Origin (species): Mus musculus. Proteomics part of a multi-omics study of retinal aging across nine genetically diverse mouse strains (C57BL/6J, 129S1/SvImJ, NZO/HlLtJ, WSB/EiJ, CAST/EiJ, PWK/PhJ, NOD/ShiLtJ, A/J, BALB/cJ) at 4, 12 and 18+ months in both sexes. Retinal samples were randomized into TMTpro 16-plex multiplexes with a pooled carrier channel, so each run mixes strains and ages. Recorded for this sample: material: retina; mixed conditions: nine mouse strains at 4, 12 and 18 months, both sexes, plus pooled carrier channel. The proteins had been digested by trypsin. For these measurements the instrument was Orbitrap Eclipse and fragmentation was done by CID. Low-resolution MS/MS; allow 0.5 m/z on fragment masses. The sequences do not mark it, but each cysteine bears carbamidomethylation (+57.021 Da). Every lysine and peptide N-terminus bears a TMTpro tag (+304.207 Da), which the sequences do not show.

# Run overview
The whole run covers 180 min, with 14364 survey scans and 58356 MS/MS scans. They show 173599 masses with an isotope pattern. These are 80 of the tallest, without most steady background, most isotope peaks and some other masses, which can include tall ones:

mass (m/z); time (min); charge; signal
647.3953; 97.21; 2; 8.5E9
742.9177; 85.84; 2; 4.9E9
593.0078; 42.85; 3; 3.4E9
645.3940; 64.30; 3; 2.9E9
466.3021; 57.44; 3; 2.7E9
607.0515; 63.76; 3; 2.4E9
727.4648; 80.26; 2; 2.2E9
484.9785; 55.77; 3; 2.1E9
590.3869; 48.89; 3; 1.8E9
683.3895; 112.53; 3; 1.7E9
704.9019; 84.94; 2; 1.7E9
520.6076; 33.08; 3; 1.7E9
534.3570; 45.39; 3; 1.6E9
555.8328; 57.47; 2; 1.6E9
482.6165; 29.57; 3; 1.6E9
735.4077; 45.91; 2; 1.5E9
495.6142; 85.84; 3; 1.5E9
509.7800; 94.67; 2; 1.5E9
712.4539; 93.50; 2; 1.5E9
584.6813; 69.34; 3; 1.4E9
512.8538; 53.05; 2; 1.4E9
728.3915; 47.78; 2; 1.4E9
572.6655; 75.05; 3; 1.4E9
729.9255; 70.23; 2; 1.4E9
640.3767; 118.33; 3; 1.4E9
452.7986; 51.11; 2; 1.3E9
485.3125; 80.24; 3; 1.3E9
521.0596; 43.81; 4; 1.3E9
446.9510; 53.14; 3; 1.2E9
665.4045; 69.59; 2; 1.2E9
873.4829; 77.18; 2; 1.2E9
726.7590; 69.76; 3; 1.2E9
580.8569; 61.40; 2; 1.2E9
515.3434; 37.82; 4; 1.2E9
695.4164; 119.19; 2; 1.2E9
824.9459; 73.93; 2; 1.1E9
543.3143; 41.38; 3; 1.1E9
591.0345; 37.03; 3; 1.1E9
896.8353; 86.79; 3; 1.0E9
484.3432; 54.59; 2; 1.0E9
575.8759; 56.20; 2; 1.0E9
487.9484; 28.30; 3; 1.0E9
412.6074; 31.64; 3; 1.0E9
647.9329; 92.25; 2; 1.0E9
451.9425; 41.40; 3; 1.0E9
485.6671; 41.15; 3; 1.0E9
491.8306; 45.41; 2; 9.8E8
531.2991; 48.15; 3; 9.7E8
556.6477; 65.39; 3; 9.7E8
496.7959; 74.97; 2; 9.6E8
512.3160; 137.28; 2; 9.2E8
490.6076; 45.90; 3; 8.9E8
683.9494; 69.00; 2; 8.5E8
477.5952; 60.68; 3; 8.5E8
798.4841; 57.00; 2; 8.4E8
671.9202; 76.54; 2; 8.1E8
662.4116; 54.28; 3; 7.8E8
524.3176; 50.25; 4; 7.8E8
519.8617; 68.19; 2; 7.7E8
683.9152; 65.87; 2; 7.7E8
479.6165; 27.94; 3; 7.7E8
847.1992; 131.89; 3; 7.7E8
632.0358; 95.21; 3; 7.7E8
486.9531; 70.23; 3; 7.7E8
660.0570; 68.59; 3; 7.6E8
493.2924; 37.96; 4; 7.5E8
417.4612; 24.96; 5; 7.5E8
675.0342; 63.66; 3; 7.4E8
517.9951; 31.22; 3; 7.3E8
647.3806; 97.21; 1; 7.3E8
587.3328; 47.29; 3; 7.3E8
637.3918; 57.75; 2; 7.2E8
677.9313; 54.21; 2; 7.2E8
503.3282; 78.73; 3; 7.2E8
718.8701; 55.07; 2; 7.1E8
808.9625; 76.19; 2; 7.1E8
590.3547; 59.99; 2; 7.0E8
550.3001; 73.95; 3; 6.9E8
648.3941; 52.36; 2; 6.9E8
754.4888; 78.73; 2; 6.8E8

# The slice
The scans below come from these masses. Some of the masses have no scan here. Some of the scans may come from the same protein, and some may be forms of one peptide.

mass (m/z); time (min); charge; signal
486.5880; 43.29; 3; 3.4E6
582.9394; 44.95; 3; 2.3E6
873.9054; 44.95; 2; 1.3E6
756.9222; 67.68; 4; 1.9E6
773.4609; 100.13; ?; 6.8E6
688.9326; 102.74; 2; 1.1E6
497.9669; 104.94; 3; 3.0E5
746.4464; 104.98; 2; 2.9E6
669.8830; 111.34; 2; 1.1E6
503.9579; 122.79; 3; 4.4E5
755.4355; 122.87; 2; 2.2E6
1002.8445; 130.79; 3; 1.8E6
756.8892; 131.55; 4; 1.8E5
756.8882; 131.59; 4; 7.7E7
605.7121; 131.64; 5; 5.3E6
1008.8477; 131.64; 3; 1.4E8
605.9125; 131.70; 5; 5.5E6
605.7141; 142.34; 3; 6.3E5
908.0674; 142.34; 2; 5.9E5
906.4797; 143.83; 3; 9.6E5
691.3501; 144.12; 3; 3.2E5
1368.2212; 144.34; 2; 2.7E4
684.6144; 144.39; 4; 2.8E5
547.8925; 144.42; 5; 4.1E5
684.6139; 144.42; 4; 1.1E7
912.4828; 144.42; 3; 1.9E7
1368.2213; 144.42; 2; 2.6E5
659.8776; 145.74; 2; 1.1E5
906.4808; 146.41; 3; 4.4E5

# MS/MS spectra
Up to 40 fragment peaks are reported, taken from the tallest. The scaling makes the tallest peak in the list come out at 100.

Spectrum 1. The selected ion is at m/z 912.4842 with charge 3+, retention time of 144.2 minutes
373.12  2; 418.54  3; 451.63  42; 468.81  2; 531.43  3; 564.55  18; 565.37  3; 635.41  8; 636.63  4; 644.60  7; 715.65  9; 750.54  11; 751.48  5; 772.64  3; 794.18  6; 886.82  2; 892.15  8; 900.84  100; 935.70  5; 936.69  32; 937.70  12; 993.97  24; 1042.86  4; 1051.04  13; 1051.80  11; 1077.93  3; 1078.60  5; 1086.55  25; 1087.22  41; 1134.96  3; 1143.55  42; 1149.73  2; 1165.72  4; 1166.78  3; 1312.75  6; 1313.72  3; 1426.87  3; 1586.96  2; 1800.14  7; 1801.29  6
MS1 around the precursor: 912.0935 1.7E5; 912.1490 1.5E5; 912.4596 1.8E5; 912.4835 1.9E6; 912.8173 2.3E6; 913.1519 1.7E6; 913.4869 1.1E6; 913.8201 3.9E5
Fragment matches: y1 +K at 451.63 | y2 +L at 564.55 | y3 +A at 635.41 | y4 +D at 750.54 | y5 +W at 936.69 | y7 +NV at 1149.73 | b1 +L at 418.54 | b2 +L at 531.43 | b3 +L at 644.60 | b4 +A at 715.65 | b5 +G at 772.64 | b6 +Y at 935.70 | b8 +DD at 1165.72 | b9 +F at 1312.75 | b10 +N at 1426.87 | b11 +C at 1586.96 | b11(2+) at 794.18 | b13 +NV at 1800.14 | b13(2+) at 900.84 | b14(2+) +W at 993.97 | b16(2+) +DA at 1086.55 | b17(2+) +L at 1143.55 | b16-H2O(2+) at 1077.93 | b15(2+) or b7 at 1051.04 | y2 13C at 565.37 | y4 13C at 751.48 | y5 13C at 937.70 | b8 13C at 1166.78 | b9 13C at 1313.72 | b13 13C at 1801.29
Leading candidate: LLLAGYDDFNCNVWDALK
Confidence: 0.99
Alternatives: none
From: Guanine nucleotide-binding protein G(I)/G(S)/G(T) subunit beta-1 (Gnb1, P62874)

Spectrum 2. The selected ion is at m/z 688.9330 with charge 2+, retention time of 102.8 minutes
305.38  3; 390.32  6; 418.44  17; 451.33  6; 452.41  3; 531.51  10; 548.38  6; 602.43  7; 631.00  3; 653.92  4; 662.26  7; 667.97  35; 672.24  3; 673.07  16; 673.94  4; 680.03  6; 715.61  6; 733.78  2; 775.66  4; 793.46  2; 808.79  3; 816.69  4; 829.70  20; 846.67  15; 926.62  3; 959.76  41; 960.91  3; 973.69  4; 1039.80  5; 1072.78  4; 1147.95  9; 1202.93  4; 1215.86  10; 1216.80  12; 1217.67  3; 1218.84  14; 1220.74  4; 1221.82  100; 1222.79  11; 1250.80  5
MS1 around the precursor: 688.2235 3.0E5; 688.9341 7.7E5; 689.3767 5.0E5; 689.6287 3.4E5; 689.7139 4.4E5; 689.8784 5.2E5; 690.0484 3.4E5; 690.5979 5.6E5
Fragment matches: y3 +LYR at 451.33 | y4 +P at 548.38 | y6 +LN at 775.66 | y7 +A at 846.67 | y8 +I at 959.76 | b1 +I at 418.44 | b2 +I at 531.51 | b3 +A at 602.43 | b4 +L at 715.61 | b5 +N at 829.70 | b6 +P at 926.62 | b7 +L at 1039.80 | b8 +Y at 1202.93 | a1 at 390.32 | precursor-H2O(2+) at 680.03 | y8 13C at 960.91
Leading candidate: IIALNPLYR
Confidence: 0.99
Alternatives: none
From: Lon protease homolog, mitochondrial (Lonp1, Q8CGK3)

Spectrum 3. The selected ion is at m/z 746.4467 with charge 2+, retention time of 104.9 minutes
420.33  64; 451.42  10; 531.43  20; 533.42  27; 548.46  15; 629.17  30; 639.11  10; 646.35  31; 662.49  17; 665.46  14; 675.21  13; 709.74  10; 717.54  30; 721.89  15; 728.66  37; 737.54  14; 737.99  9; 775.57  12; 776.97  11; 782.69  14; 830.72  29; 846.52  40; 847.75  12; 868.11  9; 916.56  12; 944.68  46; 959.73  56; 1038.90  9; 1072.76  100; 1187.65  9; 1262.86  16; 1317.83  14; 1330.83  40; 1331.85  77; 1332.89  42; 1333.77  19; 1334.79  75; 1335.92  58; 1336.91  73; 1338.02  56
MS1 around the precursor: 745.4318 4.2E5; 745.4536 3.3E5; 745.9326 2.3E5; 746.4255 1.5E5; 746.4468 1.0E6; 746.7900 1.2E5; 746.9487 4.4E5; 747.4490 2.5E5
Relative to scan 2, this peptide measures about 115.03 Da heavier. Recurring here: that scan's y3, y4, y6, y7 and y8. Shifted by that mass: that scan's b1 to 533.42 (b2 here), b3 to 717.54 (b4 here), b4 to 830.72 (b5 here), b5 to 944.68 (b6 here), b8 to 1317.83 (b9 here).
Fragment matches: y3 +LYR at 451.42 | y4 +P at 548.46 | y5 +N at 662.49 | y6 +L at 775.57 | y7 +A at 846.52 | y8 +I at 959.73 | y9 +I at 1072.76 | b1 +D at 420.33 | b2 +I at 533.42 | b4 +IA at 717.54 | b5 +L at 830.72 | b6 +N at 944.68 | b9 +PLY at 1317.83 | y4-NH3 at 531.43 | precursor-H2O(2+) at 737.54
Leading candidate: DIIALNPLYR
Confidence: 0.99
Alternatives: none
From: Lon protease homolog, mitochondrial (Lonp1, Q8CGK3)

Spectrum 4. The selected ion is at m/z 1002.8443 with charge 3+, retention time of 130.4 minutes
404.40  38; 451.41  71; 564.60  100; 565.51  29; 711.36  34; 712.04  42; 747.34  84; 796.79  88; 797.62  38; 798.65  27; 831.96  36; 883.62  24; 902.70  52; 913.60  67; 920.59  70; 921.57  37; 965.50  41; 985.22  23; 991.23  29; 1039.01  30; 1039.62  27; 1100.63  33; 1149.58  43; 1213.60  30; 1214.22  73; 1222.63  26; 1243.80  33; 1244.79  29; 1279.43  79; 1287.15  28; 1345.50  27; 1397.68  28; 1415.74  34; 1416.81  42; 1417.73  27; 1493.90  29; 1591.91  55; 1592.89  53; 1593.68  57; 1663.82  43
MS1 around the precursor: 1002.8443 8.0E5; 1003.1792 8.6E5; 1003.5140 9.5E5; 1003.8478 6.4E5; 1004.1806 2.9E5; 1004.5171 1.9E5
Fragment matches: y1 +K at 451.41 | y2 +L at 564.60 | y5 +DSF at 913.60 | y8 +GSW at 1243.80 | y10 +AT at 1415.74 | b1 +V at 404.40 | b6 at 920.59 | b12(2+) at 747.34 | b13 +V at 1591.91 | b13(2+) at 796.79 | b14(2+) +A at 831.96 | y10-H2O at 1397.68 | b8-H2O at 1100.63 | y3 or b11(2+) at 711.36 | y2 13C at 565.51 | b6 13C at 921.57 | y8 13C at 1244.79 | b13 13C at 1592.89
Leading candidate: VSCLGVTD[Dehydrated]DGMAVATGSWDSFLK
Confidence: 0.15
Alternatives: VSCLGVT[Dehydrated]DDGMAVATGSWDSFLK 0.10; VSCLGVTDD[Dehydrated]GMAVATGSWDSFLK 0.10; another sequence or form 0.65
From: Guanine nucleotide-binding protein G(I)/G(S)/G(T) subunit beta-1 (Gnb1, P62874) (or a close relative), if the peptide is right

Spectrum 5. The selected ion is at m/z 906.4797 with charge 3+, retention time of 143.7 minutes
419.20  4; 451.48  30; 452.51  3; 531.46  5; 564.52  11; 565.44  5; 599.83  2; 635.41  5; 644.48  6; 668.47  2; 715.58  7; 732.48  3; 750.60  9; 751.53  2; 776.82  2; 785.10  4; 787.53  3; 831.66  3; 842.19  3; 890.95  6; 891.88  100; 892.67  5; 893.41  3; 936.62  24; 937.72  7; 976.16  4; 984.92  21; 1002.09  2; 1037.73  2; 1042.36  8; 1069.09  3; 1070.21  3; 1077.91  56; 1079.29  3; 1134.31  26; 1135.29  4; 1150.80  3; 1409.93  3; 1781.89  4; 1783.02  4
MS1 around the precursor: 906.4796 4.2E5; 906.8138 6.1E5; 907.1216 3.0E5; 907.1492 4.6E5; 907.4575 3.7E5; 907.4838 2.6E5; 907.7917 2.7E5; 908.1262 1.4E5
Fragment matches: y1 +K at 451.48 | y2 +L at 564.52 | y3 +A at 635.41 | y4 +D at 750.60 | y5 +W at 936.62 | y14(2+) at 1002.09 | y15(2+) +A at 1037.73 | y17(2+) +LL at 1150.80 | b2 +LL at 531.46 | b3 +L at 644.48 | b4 +A at 715.58 | b11(2+) at 785.10 | b12(2+) +N at 842.19 | b13 +V at 1781.89 | b14(2+) +W at 984.92 | b15(2+) +D at 1042.36 | b16(2+) +A at 1077.91 | b17(2+) +L at 1134.31 | y4-H2O at 732.48 | y12(2+) or b13(2+) at 891.88 | y1 13C at 452.51 | y2 13C at 565.44 | y4 13C at 751.53 | y5 13C at 937.72
Leading candidate: LLLAGYD[Dehydrated]DFNCNVWDALK
Confidence: 0.40
Alternatives: LLLAGYDD[Dehydrated]FNCNVWDALK 0.40; another sequence or form 0.20
From: Guanine nucleotide-binding protein G(I)/G(S)/G(T) subunit beta-1 (Gnb1, P62874), if the peptide is right

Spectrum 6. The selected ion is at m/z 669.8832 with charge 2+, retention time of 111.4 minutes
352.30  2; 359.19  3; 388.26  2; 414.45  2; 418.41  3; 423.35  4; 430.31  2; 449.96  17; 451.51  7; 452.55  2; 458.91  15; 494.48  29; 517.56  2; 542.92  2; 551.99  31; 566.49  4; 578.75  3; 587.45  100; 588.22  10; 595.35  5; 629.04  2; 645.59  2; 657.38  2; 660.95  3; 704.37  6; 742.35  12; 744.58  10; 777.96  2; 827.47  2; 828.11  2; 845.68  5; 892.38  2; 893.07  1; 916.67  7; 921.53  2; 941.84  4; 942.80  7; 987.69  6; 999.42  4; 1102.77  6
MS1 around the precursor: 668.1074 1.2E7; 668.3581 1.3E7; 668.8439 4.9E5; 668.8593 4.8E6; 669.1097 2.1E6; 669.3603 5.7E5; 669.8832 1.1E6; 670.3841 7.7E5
Fragment matches: y3 +DAF at 352.30 | y4 +A at 423.35 | y5 +A at 494.48 | y6 +T at 595.35 | y9 +VQV at 921.53 | b1 +I at 418.41 | b2 +V at 517.56 | b3 +Q at 645.59 | b4 +V at 744.58 | b5 +T at 845.68 | b6 +A at 916.67 | b7 +A at 987.69 | b8 +D at 1102.77 | precursor-H2O(2+) at 660.95
Leading candidate: IVQVTAADAF
Confidence: 0.99
Alternatives: none
From: Excitatory amino acid transporter 1 (Slc1a3, P56564)

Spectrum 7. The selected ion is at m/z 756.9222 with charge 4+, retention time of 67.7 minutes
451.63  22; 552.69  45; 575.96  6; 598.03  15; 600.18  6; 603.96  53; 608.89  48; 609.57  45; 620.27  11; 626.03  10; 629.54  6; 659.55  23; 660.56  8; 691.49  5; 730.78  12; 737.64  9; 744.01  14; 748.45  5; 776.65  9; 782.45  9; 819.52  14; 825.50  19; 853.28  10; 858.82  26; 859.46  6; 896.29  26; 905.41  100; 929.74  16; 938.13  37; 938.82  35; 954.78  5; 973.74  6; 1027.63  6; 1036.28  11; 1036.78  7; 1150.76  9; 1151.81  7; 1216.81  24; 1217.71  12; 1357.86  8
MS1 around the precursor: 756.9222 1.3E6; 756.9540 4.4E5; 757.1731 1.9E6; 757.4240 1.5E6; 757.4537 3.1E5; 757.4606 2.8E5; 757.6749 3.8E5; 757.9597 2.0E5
Fragment matches: y1 +K at 451.63 | y2 +T at 552.69 | y6 at 954.78 | y8 +PV at 1150.76 | y8(2+) at 575.96 | y11(2+) +PEK at 905.41 | y11(3+) at 603.96 | b3 +QLI at 659.55 | b4 +A at 730.78 | b5 +Q at 858.82 | b6 +D at 973.74 | b8 +NE at 1216.81 | b11(2+) +PEK at 938.13 | b13(2+) +PV at 1036.28 | y11-H2O(2+) at 896.29 | b3 13C at 660.56 | y8 13C at 1151.81 | b8 13C at 1217.71
Leading candidate: QLIAQDNEPEKPVADSETK
Confidence: 0.99
Alternatives: none
From: Excitatory amino acid transporter 1 (Slc1a3, P56564)

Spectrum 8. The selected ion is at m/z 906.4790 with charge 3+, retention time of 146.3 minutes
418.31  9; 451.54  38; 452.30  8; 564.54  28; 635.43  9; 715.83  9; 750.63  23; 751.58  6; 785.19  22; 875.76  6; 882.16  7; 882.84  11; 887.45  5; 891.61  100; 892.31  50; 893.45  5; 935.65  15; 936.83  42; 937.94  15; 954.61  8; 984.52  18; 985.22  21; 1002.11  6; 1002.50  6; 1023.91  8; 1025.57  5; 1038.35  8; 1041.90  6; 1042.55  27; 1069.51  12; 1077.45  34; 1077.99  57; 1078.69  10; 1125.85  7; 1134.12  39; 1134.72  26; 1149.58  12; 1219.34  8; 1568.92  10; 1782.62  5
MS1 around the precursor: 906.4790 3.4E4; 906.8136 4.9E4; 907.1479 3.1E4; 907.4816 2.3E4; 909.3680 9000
Fragment matches: y1 +K at 451.54 | y2 +L at 564.54 | y3 +A at 635.43 | y4 +D at 750.63 | y5 +W at 936.83 | y7 +NV at 1149.58 | y12(2+) at 892.31 | y14(2+) +GY at 1002.11 | b1 +L at 418.31 | b4 +LLA at 715.83 | b6 +GY at 935.65 | b11 at 1568.92 | b11(2+) at 785.19 | b13(2+) +NV at 891.61 | b14(2+) +W at 984.52 | b16(2+) +DA at 1077.99 | b17(2+) +L at 1134.12 | b13-H2O(2+) at 882.84 | y4 13C at 751.58 | y5 13C at 937.94
Leading candidate: LLLAGYD[Dehydrated]DFNCNVWDALK
Confidence: 0.40
Alternatives: LLLAGYDD[Dehydrated]FNCNVWDALK 0.40; another sequence or form 0.20
From: Guanine nucleotide-binding protein G(I)/G(S)/G(T) subunit beta-1 (Gnb1, P62874)

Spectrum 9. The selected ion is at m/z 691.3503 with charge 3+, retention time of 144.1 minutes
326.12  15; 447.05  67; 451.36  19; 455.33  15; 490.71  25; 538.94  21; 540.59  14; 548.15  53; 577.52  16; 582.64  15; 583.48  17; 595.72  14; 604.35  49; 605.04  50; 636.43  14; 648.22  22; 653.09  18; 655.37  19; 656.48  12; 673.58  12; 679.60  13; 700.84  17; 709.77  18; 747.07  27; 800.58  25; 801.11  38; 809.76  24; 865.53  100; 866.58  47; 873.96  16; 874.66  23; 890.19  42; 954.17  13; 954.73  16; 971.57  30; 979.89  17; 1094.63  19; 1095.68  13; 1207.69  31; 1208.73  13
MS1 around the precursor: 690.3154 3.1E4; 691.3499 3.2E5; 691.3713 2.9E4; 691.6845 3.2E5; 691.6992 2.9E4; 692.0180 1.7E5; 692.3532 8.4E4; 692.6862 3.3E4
Fragment matches: y2 +CF at 326.12 | y3 +E at 455.33 | y5 +SI at 655.37 | y7 +PL at 865.53 | b3 +LMS at 636.43 | b6(2+) +ANA at 447.05 | b8 +SD at 1094.63 | b8(2+) at 548.15 | b9 +L at 1207.69 | b9(2+) at 604.35 | b10(2+) +P at 653.09 | b11(2+) +L at 709.77 | b13(2+) +SI at 809.76 | b14(2+) +E at 873.96 | b15(2+) +C at 954.17 | b8-H2O(2+) at 538.94 | b13-H2O(2+) at 800.58 | y7 13C at 866.58 | b8 13C at 1095.68 | b9 13C at 1208.73
Leading candidate: LMSANASDLPLSIECF
Confidence: 0.90
Alternatives: none
From: Heat shock 70 kDa protein 4 (Hspa4, Q61316)

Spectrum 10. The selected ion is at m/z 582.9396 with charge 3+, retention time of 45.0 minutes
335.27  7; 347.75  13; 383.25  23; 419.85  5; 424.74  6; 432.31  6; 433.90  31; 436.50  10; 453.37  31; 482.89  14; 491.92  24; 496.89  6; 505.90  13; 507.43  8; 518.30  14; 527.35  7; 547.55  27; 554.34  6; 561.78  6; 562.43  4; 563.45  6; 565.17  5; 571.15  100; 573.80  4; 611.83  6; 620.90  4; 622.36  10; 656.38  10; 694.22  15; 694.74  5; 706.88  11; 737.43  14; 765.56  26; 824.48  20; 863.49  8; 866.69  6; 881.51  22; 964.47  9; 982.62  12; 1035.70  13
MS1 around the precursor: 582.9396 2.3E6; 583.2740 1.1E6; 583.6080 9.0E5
Fragment matches: y2 +CR at 335.27 | y4 +AT at 507.43 | y5 +D at 622.36 | y6 +D at 737.43 | y7 +S at 824.48 | y8 +G at 881.51 | y9 +T at 982.62 | y9(2+) at 491.92 | y10(2+) +A at 527.35 | b3 +GNA at 547.55 | b5 +FA at 765.56 | b6 +T at 866.69 | b6(2+) at 433.90 | b8(2+) +GS at 505.90 | b9(2+) +D at 563.45 | b10(2+) +D at 620.90 | b11(2+) +A at 656.38 | b12(2+) +T at 706.88 | y8-H2O at 863.49 | y8-H2O(2+) at 432.31 | y9-H2O(2+) at 482.89 | b7-H2O(2+) at 453.37 | b8-H2O(2+) at 496.89 | b9-H2O(2+) at 554.34
Leading candidate: GNAFATGSDDATCR
Confidence: 0.99
Alternatives: none
From: Guanine nucleotide-binding protein G(I)/G(S)/G(T) subunit beta-1 (Gnb1, P62874)

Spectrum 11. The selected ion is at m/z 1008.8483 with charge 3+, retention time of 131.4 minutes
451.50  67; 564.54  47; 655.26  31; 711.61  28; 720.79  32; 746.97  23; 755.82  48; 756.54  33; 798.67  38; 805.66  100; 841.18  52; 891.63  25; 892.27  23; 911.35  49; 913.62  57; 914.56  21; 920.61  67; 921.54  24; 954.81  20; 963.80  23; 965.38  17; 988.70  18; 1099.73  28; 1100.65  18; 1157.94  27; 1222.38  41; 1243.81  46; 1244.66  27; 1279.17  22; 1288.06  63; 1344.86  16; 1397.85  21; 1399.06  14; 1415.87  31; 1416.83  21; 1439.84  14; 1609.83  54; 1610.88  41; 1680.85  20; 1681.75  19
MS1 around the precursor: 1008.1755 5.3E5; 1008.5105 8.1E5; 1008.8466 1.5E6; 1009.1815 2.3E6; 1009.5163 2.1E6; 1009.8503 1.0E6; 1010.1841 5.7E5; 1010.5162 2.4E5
Fragment matches: y1 +K at 451.50 | y2 +L at 564.54 | y3 +F at 711.61 | y4 +S at 798.67 | y5 +D at 913.62 | y6 +W at 1099.73 | y8 +GS at 1243.81 | y9 +T at 1344.86 | y10 +A at 1415.87 | b6 at 920.61 | b11 at 1439.84 | b11(2+) at 720.79 | b12(2+) +A at 755.82 | b13 +V at 1609.83 | b13(2+) at 805.66 | b14 +A at 1680.85 | b14(2+) at 841.18 | b15(2+) +T at 891.63 | b17(2+) +GS at 963.80 | b20(2+) +WDS at 1157.94 | b22(2+) +FL at 1288.06 | y10-H2O at 1397.85 | b12-H2O(2+) at 746.97 | b16-H2O(2+) at 911.35 | b17-H2O(2+) at 954.81 | b21-H2O(2+) at 1222.38 | y5 13C at 914.56 | b6 13C at 921.54 | y6 13C at 1100.65 | y8 13C at 1244.66 | y10 13C at 1416.83 | b13 13C at 1610.88 | b14 13C at 1681.75
Leading candidate: VSCLGVTDDGMAVATGSWDSFLK
Confidence: 0.99
Alternatives: none
From: Guanine nucleotide-binding protein G(I)/G(S)/G(T) subunit beta-1 (Gnb1, P62874) (or a close relative)

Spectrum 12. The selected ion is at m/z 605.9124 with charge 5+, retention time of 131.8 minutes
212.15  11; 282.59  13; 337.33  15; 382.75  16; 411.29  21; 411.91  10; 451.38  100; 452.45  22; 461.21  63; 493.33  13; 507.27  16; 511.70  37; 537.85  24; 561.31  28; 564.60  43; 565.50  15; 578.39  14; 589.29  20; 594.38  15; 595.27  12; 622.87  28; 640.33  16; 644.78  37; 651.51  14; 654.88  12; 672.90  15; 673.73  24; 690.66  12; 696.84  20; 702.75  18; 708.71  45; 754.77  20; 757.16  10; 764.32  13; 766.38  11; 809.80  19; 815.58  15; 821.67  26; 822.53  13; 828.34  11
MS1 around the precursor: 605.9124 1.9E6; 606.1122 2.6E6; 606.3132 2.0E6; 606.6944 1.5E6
Fragment matches: y1 +K at 451.38 | y2 +L at 564.60 | y10(2+) at 708.71 | b3 +VSC at 651.51 | b5 +LG at 821.67 | b7(2+) +VT at 511.70 | y1 13C at 452.45 | y2 13C at 565.50 | b5 13C at 822.53
Leading candidate: VSCLGVTDDGMAVATGSWDSFLK isolated at M+1
Confidence: 0.90
Alternatives: none
From: Guanine nucleotide-binding protein G(I)/G(S)/G(T) subunit beta-1 (Gnb1, P62874) (or a close relative)

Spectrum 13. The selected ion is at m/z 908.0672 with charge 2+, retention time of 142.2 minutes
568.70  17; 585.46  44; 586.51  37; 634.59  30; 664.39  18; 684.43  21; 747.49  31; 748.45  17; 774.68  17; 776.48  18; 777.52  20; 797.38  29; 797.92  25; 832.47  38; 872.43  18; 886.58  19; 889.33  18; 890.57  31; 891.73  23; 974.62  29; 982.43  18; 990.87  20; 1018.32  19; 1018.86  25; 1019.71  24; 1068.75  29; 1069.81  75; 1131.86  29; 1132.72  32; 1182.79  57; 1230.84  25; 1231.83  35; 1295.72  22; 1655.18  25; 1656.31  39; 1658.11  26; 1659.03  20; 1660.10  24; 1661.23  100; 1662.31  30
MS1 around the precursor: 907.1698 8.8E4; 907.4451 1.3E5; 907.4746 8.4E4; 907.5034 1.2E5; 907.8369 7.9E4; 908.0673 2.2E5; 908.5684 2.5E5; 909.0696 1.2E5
Fragment matches: y5 at 585.46 | y6 +V at 684.43 | y7 +L at 797.38 | y10 +SAI at 1068.75 | b3 +SEI at 634.59 | b4 +L at 747.49 | b7 +SAI at 1018.86 | b8 +L at 1131.86 | b9 +V at 1230.84 | b4 13C at 748.45
Leading candidate: SEILSAILVPLTVR
Confidence: 0.90
Alternatives: none
From: Alpha-ketoglutarate-dependent dioxygenase FTO (Fto, Q8BGW1)

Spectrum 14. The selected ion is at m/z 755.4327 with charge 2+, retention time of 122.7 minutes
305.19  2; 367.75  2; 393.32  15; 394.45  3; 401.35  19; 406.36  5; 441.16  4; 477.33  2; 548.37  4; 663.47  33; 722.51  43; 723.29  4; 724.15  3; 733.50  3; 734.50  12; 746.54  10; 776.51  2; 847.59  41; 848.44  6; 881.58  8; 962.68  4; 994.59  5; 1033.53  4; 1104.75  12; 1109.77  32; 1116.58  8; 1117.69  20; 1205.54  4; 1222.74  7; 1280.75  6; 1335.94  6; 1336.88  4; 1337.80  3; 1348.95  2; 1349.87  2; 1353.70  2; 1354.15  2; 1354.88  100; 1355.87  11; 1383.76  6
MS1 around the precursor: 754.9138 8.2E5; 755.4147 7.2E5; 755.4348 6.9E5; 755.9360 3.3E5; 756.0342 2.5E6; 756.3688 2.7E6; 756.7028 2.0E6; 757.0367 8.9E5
Fragment matches: y3 +LIR at 401.35 | y7 at 847.59 | y8 +D at 962.68 | y9 +A at 1033.53 | y10 +A at 1104.75 | b1 +T at 406.36 | b2 +A at 477.33 | b3 +A at 548.37 | b4 +D at 663.47 | b5 +A at 734.50 | b6 +F at 881.58 | b7 +L at 994.59 | b8 +D at 1109.77 | b9 +L at 1222.74 | b10 +I at 1335.94 | precursor-H2O(2+) at 746.54 | y7 13C at 848.44 | b10 13C at 1336.88
Leading candidate: TAADAFLDLIR
Confidence: 0.99
Alternatives: none
From: Excitatory amino acid transporter 1 (Slc1a3, P56564)

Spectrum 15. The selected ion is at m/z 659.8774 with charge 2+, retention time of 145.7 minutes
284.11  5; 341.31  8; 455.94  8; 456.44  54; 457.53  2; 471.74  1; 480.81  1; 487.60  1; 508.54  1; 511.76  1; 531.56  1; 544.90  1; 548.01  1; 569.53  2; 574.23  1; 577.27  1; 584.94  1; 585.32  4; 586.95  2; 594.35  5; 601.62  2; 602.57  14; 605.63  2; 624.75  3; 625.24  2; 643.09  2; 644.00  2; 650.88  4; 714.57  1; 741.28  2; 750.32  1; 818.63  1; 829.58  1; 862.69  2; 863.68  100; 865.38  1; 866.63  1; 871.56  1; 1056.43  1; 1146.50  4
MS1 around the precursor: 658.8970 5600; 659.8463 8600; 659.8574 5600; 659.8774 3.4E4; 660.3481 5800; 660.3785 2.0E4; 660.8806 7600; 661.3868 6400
Fragment matches: none
Leading candidate: not identified

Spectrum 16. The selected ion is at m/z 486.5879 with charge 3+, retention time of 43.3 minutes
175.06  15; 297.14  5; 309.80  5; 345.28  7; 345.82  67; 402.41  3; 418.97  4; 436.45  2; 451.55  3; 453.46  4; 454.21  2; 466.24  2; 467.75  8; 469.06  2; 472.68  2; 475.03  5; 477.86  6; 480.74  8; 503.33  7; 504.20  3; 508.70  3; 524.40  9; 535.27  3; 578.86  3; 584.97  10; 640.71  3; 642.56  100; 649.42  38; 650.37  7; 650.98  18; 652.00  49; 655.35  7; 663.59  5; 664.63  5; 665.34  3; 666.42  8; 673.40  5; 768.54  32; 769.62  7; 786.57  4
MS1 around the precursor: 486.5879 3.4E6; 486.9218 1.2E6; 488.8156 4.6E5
Fragment matches: y1 +R at 175.06 | b8(2+) at 642.56 | precursor-H2O(3+) at 480.74
Leading candidate: QCATNQYLR
Confidence: 0.60
Alternatives: another sequence or form 0.40
From: Leishmanolysin-like peptidase (Lmln, Q8BMN4), if the peptide is right

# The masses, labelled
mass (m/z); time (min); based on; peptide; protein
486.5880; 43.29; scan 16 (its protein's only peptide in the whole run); QCATNQYLR (uncertain); Lmln, if the peptide is right (rests on one peptide)
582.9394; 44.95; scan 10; GNAFATGSDDATCR; Gnb1
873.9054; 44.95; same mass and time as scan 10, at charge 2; GNAFATGSDDATCR; Gnb1
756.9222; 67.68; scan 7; QLIAQDNEPEKPVADSETK; Slc1a3
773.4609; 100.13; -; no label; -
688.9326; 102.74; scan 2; IIALNPLYR; Lonp1
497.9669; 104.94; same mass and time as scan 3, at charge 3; DIIALNPLYR; Lonp1
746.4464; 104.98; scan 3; DIIALNPLYR; Lonp1
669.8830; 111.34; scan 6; IVQVTAADAF; Slc1a3
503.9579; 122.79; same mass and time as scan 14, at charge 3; TAADAFLDLIR; Slc1a3
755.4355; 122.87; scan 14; TAADAFLDLIR; Slc1a3
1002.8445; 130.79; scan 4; VSCLGVTD[Dehydrated]DGMAVATGSWDSFLK (only a guess); Gnb1 (or a close relative), if the peptide is right
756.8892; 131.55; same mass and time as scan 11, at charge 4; VSCLGVTDDGMAVATGSWDSFLK; Gnb1 (or a close relative)
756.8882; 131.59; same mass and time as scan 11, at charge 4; VSCLGVTDDGMAVATGSWDSFLK; Gnb1 (or a close relative)
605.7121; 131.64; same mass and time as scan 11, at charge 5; VSCLGVTDDGMAVATGSWDSFLK; Gnb1 (or a close relative)
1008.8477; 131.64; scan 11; VSCLGVTDDGMAVATGSWDSFLK; Gnb1 (or a close relative)
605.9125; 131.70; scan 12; VSCLGVTDDGMAVATGSWDSFLK isolated at M+1; Gnb1 (or a close relative)
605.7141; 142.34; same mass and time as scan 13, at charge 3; SEILSAILVPLTVR; Fto
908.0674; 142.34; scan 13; SEILSAILVPLTVR; Fto
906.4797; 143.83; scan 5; LLLAGYD[Dehydrated]DFNCNVWDALK (only a guess); Gnb1, if the peptide is right
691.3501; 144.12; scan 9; LMSANASDLPLSIECF; Hspa4
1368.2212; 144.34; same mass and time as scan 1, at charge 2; LLLAGYDDFNCNVWDALK; Gnb1
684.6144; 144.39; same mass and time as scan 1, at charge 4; LLLAGYDDFNCNVWDALK; Gnb1
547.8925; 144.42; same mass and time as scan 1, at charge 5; LLLAGYDDFNCNVWDALK; Gnb1
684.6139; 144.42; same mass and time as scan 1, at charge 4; LLLAGYDDFNCNVWDALK; Gnb1
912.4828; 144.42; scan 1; LLLAGYDDFNCNVWDALK; Gnb1
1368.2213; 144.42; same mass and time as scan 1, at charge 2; LLLAGYDDFNCNVWDALK; Gnb1
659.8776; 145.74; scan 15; no label; -
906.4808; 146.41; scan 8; LLLAGYD[Dehydrated]DFNCNVWDALK (site uncertain); Gnb1

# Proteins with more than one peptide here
- Scans 1, 8, 10, 11 and 12: 3 peptides of Guanine nucleotide-binding protein G(I)/G(S)/G(T) subunit beta-1 (Gnb1, P62874). These scans cover residues 238-251, 284-301 and 315-337 of its 340 residues. 1 of the peptides could also come from a close relative. Scans 4 and 5 may belong here too.
- Scans 2 and 3: 2 peptides of Lon protease homolog, mitochondrial (Lonp1, Q8CGK3). These scans cover residues 291-300 of its 949 residues.
- Scans 6, 7 and 14: 3 peptides of Excitatory amino acid transporter 1 (Slc1a3, P56564). These scans cover residues 161-175 and 524-542 of its 543 residues.